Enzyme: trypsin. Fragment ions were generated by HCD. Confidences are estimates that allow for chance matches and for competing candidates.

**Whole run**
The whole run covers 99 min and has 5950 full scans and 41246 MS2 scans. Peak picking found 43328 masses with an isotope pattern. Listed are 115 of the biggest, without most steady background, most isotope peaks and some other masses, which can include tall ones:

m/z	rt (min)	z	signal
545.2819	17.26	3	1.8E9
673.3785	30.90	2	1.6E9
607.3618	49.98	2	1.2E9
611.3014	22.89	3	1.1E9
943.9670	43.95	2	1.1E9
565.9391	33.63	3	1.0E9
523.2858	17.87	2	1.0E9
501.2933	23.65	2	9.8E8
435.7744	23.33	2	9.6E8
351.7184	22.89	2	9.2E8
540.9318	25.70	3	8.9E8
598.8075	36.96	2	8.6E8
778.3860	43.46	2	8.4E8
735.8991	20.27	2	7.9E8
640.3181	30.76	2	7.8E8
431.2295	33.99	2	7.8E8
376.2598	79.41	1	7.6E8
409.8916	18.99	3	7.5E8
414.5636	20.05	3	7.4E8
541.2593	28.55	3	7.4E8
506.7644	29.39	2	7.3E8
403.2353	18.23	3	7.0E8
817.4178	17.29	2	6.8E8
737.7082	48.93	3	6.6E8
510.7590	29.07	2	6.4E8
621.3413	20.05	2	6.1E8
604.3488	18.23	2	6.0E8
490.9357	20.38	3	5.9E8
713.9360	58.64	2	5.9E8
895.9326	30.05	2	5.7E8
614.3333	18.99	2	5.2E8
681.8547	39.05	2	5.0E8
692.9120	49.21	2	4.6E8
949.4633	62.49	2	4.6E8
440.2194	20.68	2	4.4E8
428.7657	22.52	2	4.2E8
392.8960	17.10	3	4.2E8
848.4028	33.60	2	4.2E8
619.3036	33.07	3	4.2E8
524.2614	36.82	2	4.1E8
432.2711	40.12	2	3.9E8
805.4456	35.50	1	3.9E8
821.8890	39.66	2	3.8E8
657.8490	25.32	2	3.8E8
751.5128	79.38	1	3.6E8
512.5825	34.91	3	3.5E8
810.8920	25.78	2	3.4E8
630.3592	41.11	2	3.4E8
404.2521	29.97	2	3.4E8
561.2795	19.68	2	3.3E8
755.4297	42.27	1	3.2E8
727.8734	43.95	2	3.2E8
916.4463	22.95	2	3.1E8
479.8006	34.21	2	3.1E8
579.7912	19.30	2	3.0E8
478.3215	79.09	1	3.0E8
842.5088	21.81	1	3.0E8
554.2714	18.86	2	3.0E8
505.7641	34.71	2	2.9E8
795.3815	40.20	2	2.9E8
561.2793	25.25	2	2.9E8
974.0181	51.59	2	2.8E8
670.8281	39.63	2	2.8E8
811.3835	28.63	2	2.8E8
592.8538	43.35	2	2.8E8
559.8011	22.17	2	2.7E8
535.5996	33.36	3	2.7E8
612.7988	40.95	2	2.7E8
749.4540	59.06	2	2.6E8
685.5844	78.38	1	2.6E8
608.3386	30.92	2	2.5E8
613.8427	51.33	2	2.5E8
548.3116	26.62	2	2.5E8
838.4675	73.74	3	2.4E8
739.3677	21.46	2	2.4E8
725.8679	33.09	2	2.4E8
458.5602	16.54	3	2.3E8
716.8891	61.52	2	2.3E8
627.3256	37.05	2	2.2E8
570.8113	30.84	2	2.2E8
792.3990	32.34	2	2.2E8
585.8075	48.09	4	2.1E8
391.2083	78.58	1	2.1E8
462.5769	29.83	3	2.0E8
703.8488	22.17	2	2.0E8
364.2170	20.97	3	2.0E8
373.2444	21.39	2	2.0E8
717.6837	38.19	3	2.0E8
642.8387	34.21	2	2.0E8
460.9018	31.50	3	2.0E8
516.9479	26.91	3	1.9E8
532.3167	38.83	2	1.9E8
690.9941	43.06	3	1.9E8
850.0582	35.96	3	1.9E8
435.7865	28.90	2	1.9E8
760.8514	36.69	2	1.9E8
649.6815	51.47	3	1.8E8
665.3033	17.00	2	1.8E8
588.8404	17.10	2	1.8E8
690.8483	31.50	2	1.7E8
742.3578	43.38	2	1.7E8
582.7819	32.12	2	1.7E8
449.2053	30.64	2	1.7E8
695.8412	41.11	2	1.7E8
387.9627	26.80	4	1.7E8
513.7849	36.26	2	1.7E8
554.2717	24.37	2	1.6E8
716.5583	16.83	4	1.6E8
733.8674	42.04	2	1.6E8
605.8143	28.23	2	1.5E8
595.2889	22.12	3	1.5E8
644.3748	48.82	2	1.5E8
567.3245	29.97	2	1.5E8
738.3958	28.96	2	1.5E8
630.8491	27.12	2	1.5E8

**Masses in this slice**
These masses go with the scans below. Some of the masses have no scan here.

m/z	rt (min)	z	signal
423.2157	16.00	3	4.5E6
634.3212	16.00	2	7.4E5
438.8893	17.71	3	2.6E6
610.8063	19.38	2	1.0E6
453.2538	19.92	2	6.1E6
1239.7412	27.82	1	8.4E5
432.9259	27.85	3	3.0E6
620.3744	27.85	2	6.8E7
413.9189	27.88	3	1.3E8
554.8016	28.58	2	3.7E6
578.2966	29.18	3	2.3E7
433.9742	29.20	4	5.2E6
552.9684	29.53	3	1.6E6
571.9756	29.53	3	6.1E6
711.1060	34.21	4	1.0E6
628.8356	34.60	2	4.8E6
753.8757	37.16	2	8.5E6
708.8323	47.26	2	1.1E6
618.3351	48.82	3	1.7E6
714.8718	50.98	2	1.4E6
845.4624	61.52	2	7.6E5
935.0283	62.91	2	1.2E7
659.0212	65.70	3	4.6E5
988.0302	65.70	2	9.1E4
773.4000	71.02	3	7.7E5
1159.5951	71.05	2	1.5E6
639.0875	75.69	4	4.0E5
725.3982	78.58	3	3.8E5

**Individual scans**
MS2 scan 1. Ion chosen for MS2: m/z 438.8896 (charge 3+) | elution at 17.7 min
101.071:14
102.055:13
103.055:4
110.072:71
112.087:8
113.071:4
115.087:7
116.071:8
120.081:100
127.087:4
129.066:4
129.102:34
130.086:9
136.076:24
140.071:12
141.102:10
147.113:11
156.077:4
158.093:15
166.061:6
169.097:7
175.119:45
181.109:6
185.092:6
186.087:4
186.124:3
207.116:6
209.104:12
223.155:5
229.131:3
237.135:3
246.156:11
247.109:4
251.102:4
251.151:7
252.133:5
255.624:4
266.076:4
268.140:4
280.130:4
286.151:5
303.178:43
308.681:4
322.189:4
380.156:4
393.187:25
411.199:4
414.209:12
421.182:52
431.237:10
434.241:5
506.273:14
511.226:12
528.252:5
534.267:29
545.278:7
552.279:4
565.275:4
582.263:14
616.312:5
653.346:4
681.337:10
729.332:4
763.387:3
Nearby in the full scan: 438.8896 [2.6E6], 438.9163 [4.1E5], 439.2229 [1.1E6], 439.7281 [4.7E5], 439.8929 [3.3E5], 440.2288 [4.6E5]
Fragment matches: 175.119 is y1 +R; 246.156 is y2 +A; 303.178 is y3 +G; 431.237 is y4 +Q; 545.278 is y5 +N; 616.312 is y6 +A; 763.387 is y7 +F; 552.279 is b5; 158.093 is y1-NH3; 229.131 is y2-NH3; 286.151 is y3-NH3; 414.209 is y4-NH3; 528.252 is y5-NH3; 421.182 is b4-H2O; 534.267 is b5-H2O; 681.337 is b6-H2O; 102.055 is a1; 129.066 is int GA; 181.109 is int AH-CO; 186.087 is int AN; 209.104 is int AH; 223.155 is int HL-CO; 251.151 is int HL; 322.189 is int AHL; 101.071 is Imm-Q; 110.072 is Imm-H; 112.087 is Imm-R-NH3; 120.081 is Imm-F
Top candidate: ETAHLFANQGAR (prob. 99%)

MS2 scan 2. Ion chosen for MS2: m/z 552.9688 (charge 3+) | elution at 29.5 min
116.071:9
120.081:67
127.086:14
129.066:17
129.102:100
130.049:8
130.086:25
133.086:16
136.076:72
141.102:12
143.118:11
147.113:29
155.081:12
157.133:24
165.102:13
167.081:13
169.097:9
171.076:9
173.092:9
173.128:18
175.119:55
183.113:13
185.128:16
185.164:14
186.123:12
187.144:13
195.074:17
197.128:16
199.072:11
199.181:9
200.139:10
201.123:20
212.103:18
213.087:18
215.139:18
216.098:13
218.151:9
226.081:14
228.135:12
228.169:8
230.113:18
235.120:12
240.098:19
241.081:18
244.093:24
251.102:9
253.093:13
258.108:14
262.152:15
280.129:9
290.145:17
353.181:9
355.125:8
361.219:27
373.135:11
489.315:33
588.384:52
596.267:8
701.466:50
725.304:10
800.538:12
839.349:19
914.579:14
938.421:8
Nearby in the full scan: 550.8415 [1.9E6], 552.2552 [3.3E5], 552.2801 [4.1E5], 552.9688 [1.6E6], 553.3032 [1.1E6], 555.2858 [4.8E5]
Fragment matches: 175.119 is y1 +R; 262.152 is y2 +S; 361.219 is y3 +V; 489.315 is y4 +K; 588.384 is y5 +V; 701.466 is y6 +I; 800.538 is y7 +V; 914.579 is y8 +N; 258.108 is b2 +QE; 240.098 is b2-H2O; 241.081 is b2-NH3; 353.181 is b3-H2O; 596.267 is b5-H2O; 725.304 is b6-H2O; 839.349 is b7-H2O; 938.421 is b8-H2O; 230.113 is a2; 355.125 is int NEE-H2O; 373.135 is int NEE
Top candidate: QEINEENVIVKVSR (prob. 99%)

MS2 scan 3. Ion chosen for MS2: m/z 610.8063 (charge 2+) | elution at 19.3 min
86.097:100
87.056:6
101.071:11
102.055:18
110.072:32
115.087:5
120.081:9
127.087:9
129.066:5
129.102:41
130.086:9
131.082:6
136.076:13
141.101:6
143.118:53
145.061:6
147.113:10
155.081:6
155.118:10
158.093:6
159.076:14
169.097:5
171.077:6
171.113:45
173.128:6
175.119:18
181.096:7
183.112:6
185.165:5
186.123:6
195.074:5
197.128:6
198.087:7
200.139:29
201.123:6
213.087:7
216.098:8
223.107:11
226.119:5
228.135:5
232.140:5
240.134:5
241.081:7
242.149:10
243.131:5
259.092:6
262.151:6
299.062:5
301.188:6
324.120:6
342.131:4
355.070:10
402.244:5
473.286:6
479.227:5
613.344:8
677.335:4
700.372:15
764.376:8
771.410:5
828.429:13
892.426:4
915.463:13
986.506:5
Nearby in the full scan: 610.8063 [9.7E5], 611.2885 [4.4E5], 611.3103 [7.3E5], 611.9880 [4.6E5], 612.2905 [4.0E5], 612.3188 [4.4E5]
Fragment matches: 175.119 is y1 +R; 232.140 is y2 +G; 402.244 is y4 +GL; 473.286 is y5 +A; 677.335 is y7 +GM(+15.99); 764.376 is y8 +S; 892.426 is y10 +GA; 171.113 is b2 +GL; 242.149 is b3 +A; 158.093 is y1-NH3; 613.344 is y7-CH4SO; 700.372 is y8-CH4SO; 771.410 is y9-CH4SO; 828.429 is y10-CH4SO; 915.463 is y11-CH4SO; 986.506 is y12-CH4SO; 143.118 is a2; 198.087 is int ASG-H2O; 216.098 is int ASG; 228.135 is int GLG; 86.097 is Imm-L/I
Top candidate: GLASGASGM(+15.99)AGLGR (prob. 99%)

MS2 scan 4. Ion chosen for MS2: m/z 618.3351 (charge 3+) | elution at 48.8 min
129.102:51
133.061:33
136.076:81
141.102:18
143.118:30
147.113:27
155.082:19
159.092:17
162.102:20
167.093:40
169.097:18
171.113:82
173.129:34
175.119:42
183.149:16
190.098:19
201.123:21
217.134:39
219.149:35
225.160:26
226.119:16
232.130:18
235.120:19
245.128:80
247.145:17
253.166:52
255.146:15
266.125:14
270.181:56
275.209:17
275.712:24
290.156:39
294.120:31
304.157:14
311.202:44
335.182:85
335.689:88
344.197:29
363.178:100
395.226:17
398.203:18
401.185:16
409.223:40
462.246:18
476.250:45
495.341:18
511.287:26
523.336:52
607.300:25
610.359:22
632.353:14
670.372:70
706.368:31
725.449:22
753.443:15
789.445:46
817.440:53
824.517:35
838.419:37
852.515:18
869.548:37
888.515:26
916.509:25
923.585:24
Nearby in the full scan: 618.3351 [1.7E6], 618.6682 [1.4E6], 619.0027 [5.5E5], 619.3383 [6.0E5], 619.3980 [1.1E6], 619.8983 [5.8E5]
Fragment matches: 133.061 is y1 +N; 232.130 is y2 +V; 476.250 is y4 +PF; 838.419 is y8; 523.336 is b5; 670.372 is b6 +M(+15.99); 335.689 is b6²⁺; 817.440 is b7 +F; 409.223 is b7²⁺; 916.509 is b8 +V; 253.166 is b2-NH3; 175.119 is b3-H2O²⁺; 753.443 is b7-CH4SO; 852.515 is b8-CH4SO; 495.341 is a5; 789.445 is a7; 888.515 is a8; 226.119 is int PAG; 266.125 is int AGH; 344.197 is int PFV; 363.178 is int PAGH; 401.185 is int PGVM(+15.99); 607.300 is int PAGHPF
Top candidate: LRPGVM(+15.99)FVVPAGHPFVN (prob. 98%)

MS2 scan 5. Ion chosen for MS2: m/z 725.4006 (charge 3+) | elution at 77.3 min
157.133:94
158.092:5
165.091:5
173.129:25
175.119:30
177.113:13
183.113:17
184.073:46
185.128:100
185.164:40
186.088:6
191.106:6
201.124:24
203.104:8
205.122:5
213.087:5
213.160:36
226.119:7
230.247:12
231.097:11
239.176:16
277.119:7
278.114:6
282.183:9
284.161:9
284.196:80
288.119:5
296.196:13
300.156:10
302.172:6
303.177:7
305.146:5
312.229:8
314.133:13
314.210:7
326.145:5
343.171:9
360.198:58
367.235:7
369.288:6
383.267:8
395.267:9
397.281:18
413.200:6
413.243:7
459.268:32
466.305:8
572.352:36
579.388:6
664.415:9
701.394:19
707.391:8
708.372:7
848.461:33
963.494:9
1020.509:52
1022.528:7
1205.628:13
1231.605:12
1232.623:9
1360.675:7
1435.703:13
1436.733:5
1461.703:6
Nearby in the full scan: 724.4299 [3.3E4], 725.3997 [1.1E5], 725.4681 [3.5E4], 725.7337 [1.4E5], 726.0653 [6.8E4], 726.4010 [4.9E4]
Fragment matches: none made
Top candidate: unidentified

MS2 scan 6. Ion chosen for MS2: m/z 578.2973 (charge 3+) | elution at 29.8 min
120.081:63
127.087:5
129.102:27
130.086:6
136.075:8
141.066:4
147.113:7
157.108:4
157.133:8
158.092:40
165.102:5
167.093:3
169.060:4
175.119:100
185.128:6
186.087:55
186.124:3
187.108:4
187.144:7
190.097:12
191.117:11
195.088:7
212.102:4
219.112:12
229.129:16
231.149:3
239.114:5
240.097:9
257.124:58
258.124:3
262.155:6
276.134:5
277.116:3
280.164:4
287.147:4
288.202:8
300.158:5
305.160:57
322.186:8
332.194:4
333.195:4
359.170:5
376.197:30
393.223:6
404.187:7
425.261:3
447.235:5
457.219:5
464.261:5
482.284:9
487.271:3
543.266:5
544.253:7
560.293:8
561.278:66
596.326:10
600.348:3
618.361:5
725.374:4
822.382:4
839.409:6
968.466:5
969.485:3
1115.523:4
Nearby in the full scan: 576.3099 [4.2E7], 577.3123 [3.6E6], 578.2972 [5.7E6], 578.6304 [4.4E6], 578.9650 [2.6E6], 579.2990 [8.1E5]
Fragment matches: 175.119 is y1 +R; 288.202 is y2 +I; 425.261 is y3 +H; 482.284 is y4 +G; 596.326 is y5 +N; 725.374 is y6 +E; 839.409 is y7 +N; 968.466 is y8 +E; 1115.523 is y9 +F; 618.361 is b5; 157.108 is y1-H2O; 158.092 is y1-NH3; 822.382 is y7-NH3; 487.271 is b4-H2O; 600.348 is b5-H2O; 120.081 is Imm-F
Top candidate: KFQTLFENENGHIR (prob. 99%)

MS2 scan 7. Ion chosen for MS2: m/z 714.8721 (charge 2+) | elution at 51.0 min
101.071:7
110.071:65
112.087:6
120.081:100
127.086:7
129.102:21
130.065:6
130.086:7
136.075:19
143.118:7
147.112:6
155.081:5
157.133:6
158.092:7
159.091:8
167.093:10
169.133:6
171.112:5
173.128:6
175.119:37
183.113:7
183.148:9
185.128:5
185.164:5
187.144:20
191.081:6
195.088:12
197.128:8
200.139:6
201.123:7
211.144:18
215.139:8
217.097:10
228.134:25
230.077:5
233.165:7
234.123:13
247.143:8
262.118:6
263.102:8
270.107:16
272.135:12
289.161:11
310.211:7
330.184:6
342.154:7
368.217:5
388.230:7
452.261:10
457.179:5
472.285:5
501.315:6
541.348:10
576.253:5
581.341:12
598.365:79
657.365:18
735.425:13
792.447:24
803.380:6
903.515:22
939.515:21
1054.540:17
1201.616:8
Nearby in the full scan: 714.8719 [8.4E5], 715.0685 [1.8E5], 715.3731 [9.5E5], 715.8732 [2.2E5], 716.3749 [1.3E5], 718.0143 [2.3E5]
Fragment matches: 175.119 is y1 +R; 289.161 is y2 +N; 388.230 is y3 +V; 501.315 is y4 +L; 598.365 is y5 +P; 735.425 is y6 +H; 368.217 is y6²⁺; 792.447 is y7 +G; 939.515 is y8 +F; 1054.540 is y9 +D; 1201.616 is y10 +F; 228.134 is b3 +GGL; 158.092 is y1-NH3; 272.135 is y2-NH3; 581.341 is y5-NH3; 200.139 is a3; 143.118 is int GL-CO; 167.093 is int GH-CO; 171.112 is int GL; 183.148 is int PL-CO; 195.088 is int GH; 211.144 is int PL; 263.102 is int FD; 310.211 is int PLV; 342.154 is int FGH; 457.179 is int DFGH; 110.071 is Imm-H; 112.087 is Imm-R-NH3; 120.081 is Imm-F
Top candidate: GGLFDFGHPLVNR (prob. 99%)

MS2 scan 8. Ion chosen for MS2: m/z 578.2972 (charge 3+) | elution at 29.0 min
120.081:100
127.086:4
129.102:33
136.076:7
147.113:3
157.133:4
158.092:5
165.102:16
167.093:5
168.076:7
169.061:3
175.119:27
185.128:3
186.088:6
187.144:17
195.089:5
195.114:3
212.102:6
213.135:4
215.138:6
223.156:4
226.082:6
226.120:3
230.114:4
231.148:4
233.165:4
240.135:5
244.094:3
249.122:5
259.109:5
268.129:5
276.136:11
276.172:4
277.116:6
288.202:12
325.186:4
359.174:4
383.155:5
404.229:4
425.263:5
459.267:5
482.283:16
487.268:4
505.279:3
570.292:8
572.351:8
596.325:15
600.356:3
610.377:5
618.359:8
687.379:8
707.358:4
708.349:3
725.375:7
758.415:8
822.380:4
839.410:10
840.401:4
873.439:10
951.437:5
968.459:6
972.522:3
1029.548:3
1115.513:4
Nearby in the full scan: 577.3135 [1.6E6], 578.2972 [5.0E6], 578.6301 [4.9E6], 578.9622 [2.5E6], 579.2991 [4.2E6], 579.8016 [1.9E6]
The same precursor as scan 6. The peaks in common include that scan's y2, y3, y4, y5, y6, y7, y8 and y9.
Fragment matches: 175.119 is y1 +R; 288.202 is y2 +I; 425.263 is y3 +H; 213.135 is y3²⁺; 482.283 is y4 +G; 596.325 is y5 +N; 725.375 is y6 +E; 839.410 is y7 +N; 968.459 is y8 +E; 1115.513 is y9 +F; 276.172 is b2 +KF; 404.229 is b3 +Q; 505.279 is b4 +T; 618.359 is b5 +L; 158.092 is y1-NH3; 707.358 is y6-H2O; 708.349 is y6-NH3; 822.380 is y7-NH3; 951.437 is y8-NH3; 487.268 is b4-H2O; 600.356 is b5-H2O; 167.093 is int GH-CO; 187.144 is int TL-CO; 195.089 is int GH; 212.102 is int QT-H2O; 215.138 is int TL; 226.082 is int EN-H2O; 230.114 is int QT; 244.094 is int EN; 249.122 is int FE-CO; 259.109 is int FE-H2O; 276.136 is int FQ; 277.116 is int FE; 120.081 is Imm-F
Top candidate: KFQTLFENENGHIR (prob. 99%)

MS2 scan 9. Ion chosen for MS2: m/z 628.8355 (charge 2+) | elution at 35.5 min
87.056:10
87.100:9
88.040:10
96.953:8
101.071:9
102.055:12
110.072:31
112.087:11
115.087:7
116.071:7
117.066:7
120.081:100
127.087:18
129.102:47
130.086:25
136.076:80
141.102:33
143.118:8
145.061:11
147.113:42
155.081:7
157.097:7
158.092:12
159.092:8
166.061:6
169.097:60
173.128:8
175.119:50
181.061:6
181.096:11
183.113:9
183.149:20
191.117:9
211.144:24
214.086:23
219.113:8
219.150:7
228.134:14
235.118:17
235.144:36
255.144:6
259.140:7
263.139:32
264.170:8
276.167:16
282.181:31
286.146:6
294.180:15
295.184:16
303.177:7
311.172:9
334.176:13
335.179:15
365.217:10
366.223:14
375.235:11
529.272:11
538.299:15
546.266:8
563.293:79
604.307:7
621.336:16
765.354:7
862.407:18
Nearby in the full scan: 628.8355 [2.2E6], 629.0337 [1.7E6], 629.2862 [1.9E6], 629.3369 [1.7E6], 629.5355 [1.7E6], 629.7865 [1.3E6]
Fragment matches: 175.119 is y1 +R; 303.177 is y2 +Q; 563.293 is y4 +PY; 765.354 is y6 +SD; 862.407 is y7 +P; 169.097 is b2 +AP; 282.181 is b3 +L; 158.092 is y1-NH3; 546.266 is y4-NH3; 264.170 is b3-H2O; 141.102 is a2; 88.040 is Imm-D; 101.071 is Imm-Q; 112.087 is Imm-R-NH3; 136.076 is Imm-Y
Top candidate: APLLPSDPYQR (prob. 99%)

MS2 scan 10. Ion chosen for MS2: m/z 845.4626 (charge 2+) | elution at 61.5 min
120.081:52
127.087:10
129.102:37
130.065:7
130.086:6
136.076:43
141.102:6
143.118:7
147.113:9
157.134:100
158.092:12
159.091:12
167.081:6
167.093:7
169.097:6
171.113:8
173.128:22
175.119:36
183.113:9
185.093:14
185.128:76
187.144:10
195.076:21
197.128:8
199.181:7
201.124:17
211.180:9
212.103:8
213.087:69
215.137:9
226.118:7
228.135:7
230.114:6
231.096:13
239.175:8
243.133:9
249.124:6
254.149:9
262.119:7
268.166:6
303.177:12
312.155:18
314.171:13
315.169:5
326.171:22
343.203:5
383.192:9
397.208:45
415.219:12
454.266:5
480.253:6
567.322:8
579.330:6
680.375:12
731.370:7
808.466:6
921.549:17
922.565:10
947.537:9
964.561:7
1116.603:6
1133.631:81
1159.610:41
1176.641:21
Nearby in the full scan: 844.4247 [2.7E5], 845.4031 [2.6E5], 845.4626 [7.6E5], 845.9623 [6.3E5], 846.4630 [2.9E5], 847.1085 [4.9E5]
Fragment matches: none made
Top candidate: no peptide assigned

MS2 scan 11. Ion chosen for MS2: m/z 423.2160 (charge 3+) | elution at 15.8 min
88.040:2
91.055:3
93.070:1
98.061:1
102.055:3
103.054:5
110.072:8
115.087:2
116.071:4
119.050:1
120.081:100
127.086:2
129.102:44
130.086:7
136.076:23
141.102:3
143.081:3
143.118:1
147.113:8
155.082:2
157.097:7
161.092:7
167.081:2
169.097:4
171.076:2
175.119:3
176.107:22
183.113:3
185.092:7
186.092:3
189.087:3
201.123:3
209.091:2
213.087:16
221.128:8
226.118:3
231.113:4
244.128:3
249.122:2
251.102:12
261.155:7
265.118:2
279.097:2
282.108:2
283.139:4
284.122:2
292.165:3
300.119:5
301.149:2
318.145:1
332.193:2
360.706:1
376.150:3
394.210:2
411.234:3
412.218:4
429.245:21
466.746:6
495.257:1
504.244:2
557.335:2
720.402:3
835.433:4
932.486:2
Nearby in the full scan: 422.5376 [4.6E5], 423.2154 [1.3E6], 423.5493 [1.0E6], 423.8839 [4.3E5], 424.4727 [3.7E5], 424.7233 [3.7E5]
Fragment matches: 147.113 is y1 +K; 261.155 is y2 +N; 332.193 is y3 +A; 429.245 is y4 +P; 557.335 is y5 +K; 720.402 is y6 +Y; 360.706 is y6²⁺; 835.433 is y7 +D; 932.486 is y8 +P; 466.746 is y8²⁺; 249.122 is b2 +FT; 504.244 is b9²⁺; 129.102 is y1-H2O; 130.086 is y1-NH3; 244.128 is y2-NH3; 411.234 is y4-H2O; 412.218 is y4-NH3; 231.113 is b2-H2O; 318.145 is b3-H2O; 221.128 is a2; 141.102 is int PA-CO; 157.097 is int SP-CO; 161.092 is int TS-CO; 167.081 is int SP-H2O; 169.097 is int PA; 171.076 is int TS-H2O; 185.092 is int SP; 189.087 is int TS; 213.087 is int PD; 251.102 is int DY-CO; 279.097 is int DY; 282.108 is int SPD-H2O; 283.139 is int PAN; 292.165 is int YK; 300.119 is int SPD; 376.150 is int PDY; 88.040 is Imm-D; 120.081 is Imm-F; 136.076 is Imm-Y
Top candidate: FTSPDYKPANK (prob. 99%)

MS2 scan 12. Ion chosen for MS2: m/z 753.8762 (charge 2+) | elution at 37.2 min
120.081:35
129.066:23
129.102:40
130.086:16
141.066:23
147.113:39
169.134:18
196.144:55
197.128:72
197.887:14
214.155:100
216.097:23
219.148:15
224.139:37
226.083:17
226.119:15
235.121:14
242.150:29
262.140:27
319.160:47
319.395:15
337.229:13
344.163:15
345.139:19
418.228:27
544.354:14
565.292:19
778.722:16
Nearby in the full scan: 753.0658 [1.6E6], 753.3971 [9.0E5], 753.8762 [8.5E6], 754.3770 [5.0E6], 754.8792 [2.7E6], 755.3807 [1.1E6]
Fragment matches: 147.113 is y1 +K; 262.140 is y2 +D; 319.160 is y3 +G; 418.228 is y4 +V; 565.292 is y5 +F; 242.150 is b2 +QL; 129.102 is y1-H2O; 130.086 is y1-NH3; 224.139 is b2-H2O; 214.155 is a2; 216.097 is int TN; 345.139 is int NET; 120.081 is Imm-F
Top candidate: QLLNETNEFVGDK (prob. 99%)

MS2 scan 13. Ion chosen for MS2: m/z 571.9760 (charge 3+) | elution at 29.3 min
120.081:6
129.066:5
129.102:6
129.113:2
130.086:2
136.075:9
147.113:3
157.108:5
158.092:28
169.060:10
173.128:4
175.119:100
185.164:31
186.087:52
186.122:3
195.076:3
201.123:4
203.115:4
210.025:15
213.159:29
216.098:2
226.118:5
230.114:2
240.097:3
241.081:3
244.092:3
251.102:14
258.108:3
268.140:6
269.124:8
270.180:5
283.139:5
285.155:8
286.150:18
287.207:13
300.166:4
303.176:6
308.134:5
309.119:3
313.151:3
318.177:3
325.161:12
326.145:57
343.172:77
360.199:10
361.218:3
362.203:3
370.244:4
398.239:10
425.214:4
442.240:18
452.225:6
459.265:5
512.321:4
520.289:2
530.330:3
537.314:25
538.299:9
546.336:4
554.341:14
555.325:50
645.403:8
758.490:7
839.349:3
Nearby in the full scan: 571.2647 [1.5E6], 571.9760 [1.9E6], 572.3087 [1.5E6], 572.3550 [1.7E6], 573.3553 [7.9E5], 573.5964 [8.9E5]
Fragment matches: 175.119 is y1 +R; 361.218 is y3 +VS; 546.336 is y4 +K(+57.02); 645.403 is y5 +V; 758.490 is y6 +I; 258.108 is b2 +QE; 157.108 is y1-H2O; 158.092 is y1-NH3; 240.097 is b2-H2O; 241.081 is b2-NH3; 839.349 is b7-H2O; 230.114 is a2; 129.113 is Imm-R
Top candidate: QEINEENVIVK(+57.02)VSR (prob. 40%)

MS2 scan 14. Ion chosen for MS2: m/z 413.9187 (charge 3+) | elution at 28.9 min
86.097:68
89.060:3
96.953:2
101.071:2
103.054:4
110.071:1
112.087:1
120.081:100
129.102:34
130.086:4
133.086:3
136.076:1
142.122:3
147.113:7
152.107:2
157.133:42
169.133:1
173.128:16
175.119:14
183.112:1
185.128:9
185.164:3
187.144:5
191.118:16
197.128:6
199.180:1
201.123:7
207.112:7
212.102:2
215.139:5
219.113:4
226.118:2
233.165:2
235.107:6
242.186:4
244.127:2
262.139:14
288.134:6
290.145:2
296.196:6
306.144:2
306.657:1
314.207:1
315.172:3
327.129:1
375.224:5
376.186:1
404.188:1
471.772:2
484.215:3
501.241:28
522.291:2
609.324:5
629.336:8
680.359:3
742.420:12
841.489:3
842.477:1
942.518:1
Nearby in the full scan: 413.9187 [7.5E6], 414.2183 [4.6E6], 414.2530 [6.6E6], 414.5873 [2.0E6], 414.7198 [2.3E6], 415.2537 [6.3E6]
Fragment matches: 175.119 is y1 +R; 290.145 is y2 +D; 404.188 is y3 +N; 501.241 is y4 +P; 629.336 is y5 +K; 315.172 is y5²⁺; 742.420 is y6 +L; 841.489 is y7 +V; 471.772 is y8²⁺ +T; 185.128 is b2 +AI; 484.215 is y4-NH3; 306.657 is y5-NH3²⁺; 157.133 is a2; 296.196 is int LTV-H2O; 314.207 is int LTV; 327.129 is int PND; 86.097 is Imm-L/I; 112.087 is Imm-R-NH3
Top candidate: AILTVLKPNDR (prob. 99%)

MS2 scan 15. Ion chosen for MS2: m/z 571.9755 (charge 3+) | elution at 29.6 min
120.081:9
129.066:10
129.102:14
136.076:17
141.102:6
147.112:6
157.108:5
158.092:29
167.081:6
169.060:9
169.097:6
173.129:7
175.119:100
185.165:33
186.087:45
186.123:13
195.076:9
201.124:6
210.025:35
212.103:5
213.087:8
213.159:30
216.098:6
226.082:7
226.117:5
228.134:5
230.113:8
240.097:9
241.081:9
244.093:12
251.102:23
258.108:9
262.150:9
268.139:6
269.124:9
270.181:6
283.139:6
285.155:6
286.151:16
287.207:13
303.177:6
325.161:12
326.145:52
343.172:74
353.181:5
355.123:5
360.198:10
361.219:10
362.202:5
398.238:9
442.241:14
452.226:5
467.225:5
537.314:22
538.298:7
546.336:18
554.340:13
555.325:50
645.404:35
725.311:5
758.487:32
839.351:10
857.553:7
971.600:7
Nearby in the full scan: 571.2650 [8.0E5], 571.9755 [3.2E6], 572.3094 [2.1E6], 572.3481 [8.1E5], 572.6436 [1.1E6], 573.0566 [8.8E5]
Compared with scan 2, this peptide measures about 57.02 Da heavier. Shared peaks include that scan's b2, y1, y2 and y3. Shifted by that mass: that scan's y4 to 546.336, y5 to 645.404, y6 to 758.487, y7 to 857.553, y8 to 971.600.
Fragment matches: 175.119 is y1 +R; 262.150 is y2 +S; 361.219 is y3 +V; 546.336 is y4 +K(+57.02); 645.404 is y5 +V; 758.487 is y6 +I; 857.553 is y7 +V; 971.600 is y8 +N; 258.108 is b2 +QE; 157.108 is y1-H2O; 158.092 is y1-NH3; 240.097 is b2-H2O; 241.081 is b2-NH3; 353.181 is b3-H2O; 467.225 is b4-H2O; 725.311 is b6-H2O; 839.351 is b7-H2O; 230.113 is a2
Top candidate: QEINEENVIVK(+57.02)VSR (prob. 90%)

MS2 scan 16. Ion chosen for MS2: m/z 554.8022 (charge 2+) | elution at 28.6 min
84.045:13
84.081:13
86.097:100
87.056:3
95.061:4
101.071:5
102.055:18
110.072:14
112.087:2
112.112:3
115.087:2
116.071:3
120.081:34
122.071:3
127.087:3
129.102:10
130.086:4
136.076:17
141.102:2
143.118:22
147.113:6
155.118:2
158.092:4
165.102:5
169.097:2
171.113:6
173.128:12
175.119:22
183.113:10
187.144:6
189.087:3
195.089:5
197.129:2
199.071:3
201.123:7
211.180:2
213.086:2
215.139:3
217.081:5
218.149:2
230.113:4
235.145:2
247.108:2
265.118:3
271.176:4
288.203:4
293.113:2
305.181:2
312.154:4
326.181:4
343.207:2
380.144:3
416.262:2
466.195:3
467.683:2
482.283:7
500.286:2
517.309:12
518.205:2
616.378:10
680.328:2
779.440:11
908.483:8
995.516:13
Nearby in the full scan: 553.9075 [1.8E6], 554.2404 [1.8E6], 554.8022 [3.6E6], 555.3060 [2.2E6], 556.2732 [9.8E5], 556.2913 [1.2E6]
Fragment matches: 175.119 is y1 +R; 288.203 is y2 +L; 416.262 is y3 +Q; 517.309 is y4 +T; 616.378 is y5 +V; 779.440 is y6 +Y; 908.483 is y7 +E; 995.516 is y8 +S; 201.123 is b2 +IS; 158.092 is y1-NH3; 271.176 is y2-NH3; 500.286 is y4-NH3; 183.113 is b2-H2O; 312.154 is b3-H2O; 173.128 is a2; 189.087 is int SE-CO; 199.071 is int SE-H2O; 217.081 is int SE; 230.113 is int TQ; 265.118 is int EY-CO; 293.113 is int EY; 380.144 is int SEY; 84.045 is Imm-E-H2O; 86.097 is Imm-L/I; 101.071 is Imm-Q; 102.055 is Imm-E; 112.087 is Imm-R-NH3; 136.076 is Imm-Y
Top candidate: ISEYVTQLR (prob. 99%)

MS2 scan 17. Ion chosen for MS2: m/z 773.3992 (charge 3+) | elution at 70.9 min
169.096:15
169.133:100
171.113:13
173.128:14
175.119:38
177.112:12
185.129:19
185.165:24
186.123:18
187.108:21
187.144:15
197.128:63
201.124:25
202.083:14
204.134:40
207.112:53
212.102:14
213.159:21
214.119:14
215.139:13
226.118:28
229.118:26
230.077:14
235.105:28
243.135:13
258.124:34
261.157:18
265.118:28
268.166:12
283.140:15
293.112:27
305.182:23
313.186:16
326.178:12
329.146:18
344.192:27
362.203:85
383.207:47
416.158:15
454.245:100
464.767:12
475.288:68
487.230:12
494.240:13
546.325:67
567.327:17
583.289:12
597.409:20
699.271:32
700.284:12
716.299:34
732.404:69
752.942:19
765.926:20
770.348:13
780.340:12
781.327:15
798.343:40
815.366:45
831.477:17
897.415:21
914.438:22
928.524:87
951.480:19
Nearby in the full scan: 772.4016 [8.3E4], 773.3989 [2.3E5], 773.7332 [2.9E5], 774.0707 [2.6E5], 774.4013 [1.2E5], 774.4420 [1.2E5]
Fragment matches: 204.134 is y2 +GK; 305.182 is y3 +T; 362.203 is y4 +G; 475.288 is y5 +I; 546.325 is y6 +A; 732.404 is y7 +W; 831.477 is y8 +V; 928.524 is y9 +P; 464.767 is y9²⁺; 187.108 is b2 +VS; 487.230 is b4 +NW; 716.299 is b6 +DN; 815.366 is b7 +V; 914.438 is b8 +V; 186.123 is y2-H2O; 344.192 is y4-H2O; 169.096 is b2-H2O; 283.140 is b3-H2O; 699.271 is b6-NH3; 798.343 is b7-NH3; 897.415 is b8-NH3; 169.133 is int PV-CO; 171.113 is int IG; 185.129 is int LA; 185.165 is int VL-CO; 197.128 is int PV; 202.083 is int SN; 207.112 is int AY-CO; 213.159 is int VL; 214.119 is int NV; 230.077 is int DN; 235.105 is int AY; 258.124 is int WA; 265.118 is int YE-CO; 293.112 is int YE; 313.186 is int NVV; 329.146 is int DNV; 383.207 is int PVW; 416.158 is int NWD; 454.245 is int PVWA; 567.327 is int PVWAI
Top candidate: VSNWDNVVLAYEPVWAIGTGK (prob. 99%)

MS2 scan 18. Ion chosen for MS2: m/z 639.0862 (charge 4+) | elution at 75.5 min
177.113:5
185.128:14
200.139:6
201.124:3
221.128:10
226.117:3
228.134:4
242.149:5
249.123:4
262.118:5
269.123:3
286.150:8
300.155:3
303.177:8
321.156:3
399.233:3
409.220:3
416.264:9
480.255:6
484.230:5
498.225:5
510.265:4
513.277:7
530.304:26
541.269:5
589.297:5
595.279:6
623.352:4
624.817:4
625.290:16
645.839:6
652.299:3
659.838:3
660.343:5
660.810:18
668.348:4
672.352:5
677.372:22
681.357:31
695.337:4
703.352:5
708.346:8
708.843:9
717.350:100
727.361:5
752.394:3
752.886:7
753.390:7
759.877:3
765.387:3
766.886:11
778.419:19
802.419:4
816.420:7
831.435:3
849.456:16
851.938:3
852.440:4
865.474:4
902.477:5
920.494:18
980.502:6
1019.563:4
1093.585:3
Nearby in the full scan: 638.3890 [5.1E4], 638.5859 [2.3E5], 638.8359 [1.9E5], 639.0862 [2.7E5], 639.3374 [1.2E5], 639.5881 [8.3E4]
Fragment matches: none made
Top candidate: unknown

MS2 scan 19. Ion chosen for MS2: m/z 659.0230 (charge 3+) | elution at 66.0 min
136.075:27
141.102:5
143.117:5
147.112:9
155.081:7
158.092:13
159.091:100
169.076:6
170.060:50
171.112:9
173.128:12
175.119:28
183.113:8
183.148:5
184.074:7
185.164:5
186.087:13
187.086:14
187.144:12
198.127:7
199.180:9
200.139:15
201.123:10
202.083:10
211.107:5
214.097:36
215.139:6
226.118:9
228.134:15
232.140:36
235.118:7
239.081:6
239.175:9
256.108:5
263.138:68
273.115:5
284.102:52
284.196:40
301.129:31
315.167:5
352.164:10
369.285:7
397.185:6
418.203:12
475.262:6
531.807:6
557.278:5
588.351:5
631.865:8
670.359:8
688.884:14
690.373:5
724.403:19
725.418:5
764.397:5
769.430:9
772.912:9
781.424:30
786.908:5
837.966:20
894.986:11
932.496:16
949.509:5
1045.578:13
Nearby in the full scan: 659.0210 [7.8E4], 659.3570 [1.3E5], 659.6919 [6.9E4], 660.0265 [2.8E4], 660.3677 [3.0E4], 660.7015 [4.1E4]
Fragment matches: 175.119 is y1 +R; 232.140 is y2 +G; 418.203 is y4 +GE; 475.262 is y8²⁺; 531.807 is y9²⁺ +L; 588.351 is y10²⁺ +L; 631.865 is y11²⁺ +S; 688.884 is y12²⁺ +N; 724.403 is y13²⁺ +A; 781.424 is y14²⁺ +N; 837.966 is y15²⁺ +I; 894.986 is y16²⁺ +N; 301.129 is b2 +WN; 158.092 is y1-NH3; 557.278 is y5-NH3; 670.359 is y6-NH3; 769.430 is y7-NH3; 932.496 is y8-NH3; 1045.578 is y9-NH3; 772.912 is y14-NH3²⁺; 284.102 is b2-NH3; 397.185 is b3-NH3; 173.128 is int SL-CO; 183.113 is int SL-H2O; 186.087 is int NA; 200.139 is int NI-CO; 201.123 is int SL; 202.083 is int NS; 228.134 is int NI; 263.138 is int YV; 315.167 is int NSL; 136.075 is Imm-Y; 159.091 is Imm-W
Top candidate: WNINANSLLYVIRGEGR (prob. 99%)

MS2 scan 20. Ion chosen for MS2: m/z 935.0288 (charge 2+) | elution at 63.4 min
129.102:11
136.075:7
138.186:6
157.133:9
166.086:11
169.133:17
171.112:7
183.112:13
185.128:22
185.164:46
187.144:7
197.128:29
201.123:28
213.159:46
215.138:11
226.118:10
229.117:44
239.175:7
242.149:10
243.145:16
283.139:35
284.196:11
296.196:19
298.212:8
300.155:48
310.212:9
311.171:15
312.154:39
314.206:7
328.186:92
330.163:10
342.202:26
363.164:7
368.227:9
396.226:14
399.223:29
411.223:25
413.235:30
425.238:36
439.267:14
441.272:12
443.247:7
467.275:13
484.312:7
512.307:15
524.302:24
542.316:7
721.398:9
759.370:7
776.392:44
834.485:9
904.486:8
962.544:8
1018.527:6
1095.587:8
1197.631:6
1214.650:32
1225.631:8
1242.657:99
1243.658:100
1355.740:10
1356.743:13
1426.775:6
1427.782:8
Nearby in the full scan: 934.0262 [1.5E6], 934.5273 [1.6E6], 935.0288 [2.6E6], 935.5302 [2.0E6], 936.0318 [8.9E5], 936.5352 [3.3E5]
Fragment matches: 166.086 is y1 +F; 776.392 is y7; 904.486 is y8 +K; 1018.527 is y9 +N; 1214.650 is y11 +PV; 213.159 is b2 +VL; 328.186 is b3 +D; 441.272 is b4 +L; 542.316 is b5 +T; 363.164 is y3-H2O; 759.370 is y7-NH3; 1197.631 is y11-NH3; 524.302 is b5-H2O; 185.164 is a2; 283.139 is int PGQ; 310.212 is int IPV; 311.171 is int PVN; 312.154 is int DLT-H2O; 330.163 is int DLT; 342.202 is int LDL; 396.226 is int PGQL; 439.267 is int PVNK; 443.247 is int LDLT
Top candidate: VLDLTIPVNKPGQLQSF (prob. 99%)

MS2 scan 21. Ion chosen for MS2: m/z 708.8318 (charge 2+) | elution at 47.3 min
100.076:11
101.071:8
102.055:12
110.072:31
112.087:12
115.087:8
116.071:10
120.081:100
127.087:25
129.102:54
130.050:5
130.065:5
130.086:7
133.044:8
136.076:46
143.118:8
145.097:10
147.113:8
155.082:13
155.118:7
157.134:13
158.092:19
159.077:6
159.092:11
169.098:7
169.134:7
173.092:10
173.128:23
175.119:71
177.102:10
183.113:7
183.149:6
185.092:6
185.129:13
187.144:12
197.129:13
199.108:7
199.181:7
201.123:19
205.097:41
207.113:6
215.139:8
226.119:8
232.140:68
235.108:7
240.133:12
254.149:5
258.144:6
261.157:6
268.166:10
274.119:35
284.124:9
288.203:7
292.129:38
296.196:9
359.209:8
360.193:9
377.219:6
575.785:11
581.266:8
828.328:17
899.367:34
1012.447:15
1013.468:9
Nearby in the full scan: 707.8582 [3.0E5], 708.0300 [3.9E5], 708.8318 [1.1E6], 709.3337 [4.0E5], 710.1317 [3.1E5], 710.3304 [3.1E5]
Fragment matches: 175.119 is y1 +R; 232.140 is y2 +G; 581.266 is y5 +SFD; 828.328 is y7 +SC(+57.02); 899.367 is y8 +A; 1012.447 is y9 +L; 205.097 is b2 +FG; 292.129 is b3 +S; 158.092 is y1-NH3; 274.119 is b3-H2O; 177.102 is a2; 157.134 is int LA-CO; 159.077 is int AS; 173.128 is int SL-CO; 183.113 is int SL-H2O; 185.129 is int LA; 201.123 is int SL; 207.113 is int SF-CO; 235.108 is int SF; 240.133 is int GSL-H2O; 258.144 is int GSL; 112.087 is Imm-R-NH3; 120.081 is Imm-F; 133.044 is Imm-C(cam)
Top candidate: FGSLLASC(+57.02)SFDGR (prob. 99%)

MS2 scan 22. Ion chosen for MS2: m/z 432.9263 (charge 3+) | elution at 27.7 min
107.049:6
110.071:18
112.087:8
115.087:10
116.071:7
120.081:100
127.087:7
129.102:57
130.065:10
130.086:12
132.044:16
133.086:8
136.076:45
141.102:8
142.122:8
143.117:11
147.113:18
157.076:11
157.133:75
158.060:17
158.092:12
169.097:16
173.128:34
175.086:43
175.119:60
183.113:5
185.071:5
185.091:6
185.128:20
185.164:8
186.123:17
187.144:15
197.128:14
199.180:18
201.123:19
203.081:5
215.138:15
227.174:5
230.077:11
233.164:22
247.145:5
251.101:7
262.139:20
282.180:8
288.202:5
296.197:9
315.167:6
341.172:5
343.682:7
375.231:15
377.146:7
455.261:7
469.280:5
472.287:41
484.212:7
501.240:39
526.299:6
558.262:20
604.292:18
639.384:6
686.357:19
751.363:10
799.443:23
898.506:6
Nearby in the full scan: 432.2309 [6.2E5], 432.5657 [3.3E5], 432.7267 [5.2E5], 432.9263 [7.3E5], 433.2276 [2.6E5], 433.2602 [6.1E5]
Relative to scan 14, the neutral mass is about 57.02 Da heavier. Recurring here: that scan's b2, y1 and y4. Moved by the same mass, divided by the ion's charge: that scan's y5 to 686.357, y5²⁺ to 343.682, y6 to 799.443, y7 to 898.506.
Fragment matches: 175.119 is y1 +R; 501.240 is y4 +PND; 686.357 is y5 +K(+57.02); 343.682 is y5²⁺; 799.443 is y6 +L; 898.506 is y7 +V; 185.128 is b2 +AI; 158.092 is y1-NH3; 484.212 is y4-NH3; 157.133 is a2; 112.087 is Imm-R-NH3
Top candidate: AILTVLK(+57.02)PNDR (prob. 75%)

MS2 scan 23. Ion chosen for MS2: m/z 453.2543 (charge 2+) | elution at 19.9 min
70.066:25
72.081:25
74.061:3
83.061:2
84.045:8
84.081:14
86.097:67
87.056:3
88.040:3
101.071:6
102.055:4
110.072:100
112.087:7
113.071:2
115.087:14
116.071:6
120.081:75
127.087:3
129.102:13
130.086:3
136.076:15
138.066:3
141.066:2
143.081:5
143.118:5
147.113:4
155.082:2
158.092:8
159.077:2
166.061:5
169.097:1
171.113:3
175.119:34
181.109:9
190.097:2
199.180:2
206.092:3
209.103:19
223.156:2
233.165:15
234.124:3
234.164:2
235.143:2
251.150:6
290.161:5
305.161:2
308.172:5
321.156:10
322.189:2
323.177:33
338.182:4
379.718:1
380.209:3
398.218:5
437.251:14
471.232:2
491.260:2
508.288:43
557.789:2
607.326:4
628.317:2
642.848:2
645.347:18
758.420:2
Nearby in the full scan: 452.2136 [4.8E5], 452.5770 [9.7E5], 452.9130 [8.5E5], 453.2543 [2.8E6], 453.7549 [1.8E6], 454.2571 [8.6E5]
Fragment matches: 175.119 is y1 +R; 338.182 is y2 +Y; 437.251 is y3 +V; 508.288 is y4 +A; 645.347 is y5 +H; 323.177 is y5²⁺; 379.718 is y6²⁺ +L; 398.218 is b3 +FLH; 158.092 is y1-NH3; 321.156 is y2-NH3; 491.260 is y4-NH3; 628.317 is y5-NH3; 380.209 is b3-H2O; 233.165 is a2; 143.118 is int AV-CO; 171.113 is int AV; 181.109 is int HA-CO; 209.103 is int HA; 223.156 is int LH-CO; 251.150 is int LH; 308.172 is int HAV; 322.189 is int LHA; 471.232 is int HAVY; 72.081 is Imm-V; 86.097 is Imm-L/I; 110.072 is Imm-H; 112.087 is Imm-R-NH3; 120.081 is Imm-F; 136.076 is Imm-Y
Top candidate: FLHAVYR (prob. 80%) or FLHSVFR (prob. 20%)

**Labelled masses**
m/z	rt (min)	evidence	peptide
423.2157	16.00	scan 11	FTSPDYKPANK
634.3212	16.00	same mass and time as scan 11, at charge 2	FTSPDYKPANK
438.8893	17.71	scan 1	ETAHLFANQGAR
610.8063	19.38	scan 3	GLASGASGM(+15.99)AGLGR
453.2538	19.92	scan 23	FLHAVYR (uncertain)
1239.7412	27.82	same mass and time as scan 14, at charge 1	AILTVLKPNDR
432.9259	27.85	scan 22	AILTVLK(+57.02)PNDR (uncertain)
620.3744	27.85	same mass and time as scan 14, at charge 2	AILTVLKPNDR
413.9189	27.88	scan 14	AILTVLKPNDR
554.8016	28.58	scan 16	ISEYVTQLR
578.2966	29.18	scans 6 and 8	KFQTLFENENGHIR
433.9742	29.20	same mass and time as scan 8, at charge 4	KFQTLFENENGHIR
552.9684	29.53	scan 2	QEINEENVIVKVSR
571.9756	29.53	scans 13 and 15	QEINEENVIVK(+57.02)VSR
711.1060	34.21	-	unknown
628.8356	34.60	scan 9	APLLPSDPYQR
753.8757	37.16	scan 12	QLLNETNEFVGDK
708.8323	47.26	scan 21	FGSLLASC(+57.02)SFDGR
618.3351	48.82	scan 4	LRPGVM(+15.99)FVVPAGHPFVN
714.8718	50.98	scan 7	GGLFDFGHPLVNR
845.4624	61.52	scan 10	unknown
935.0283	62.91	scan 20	VLDLTIPVNKPGQLQSF
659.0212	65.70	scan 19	WNINANSLLYVIRGEGR
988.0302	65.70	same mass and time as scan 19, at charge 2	WNINANSLLYVIRGEGR
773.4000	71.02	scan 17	VSNWDNVVLAYEPVWAIGTGK
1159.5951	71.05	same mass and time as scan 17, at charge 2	VSNWDNVVLAYEPVWAIGTGK
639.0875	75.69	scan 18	unknown
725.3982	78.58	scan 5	unknown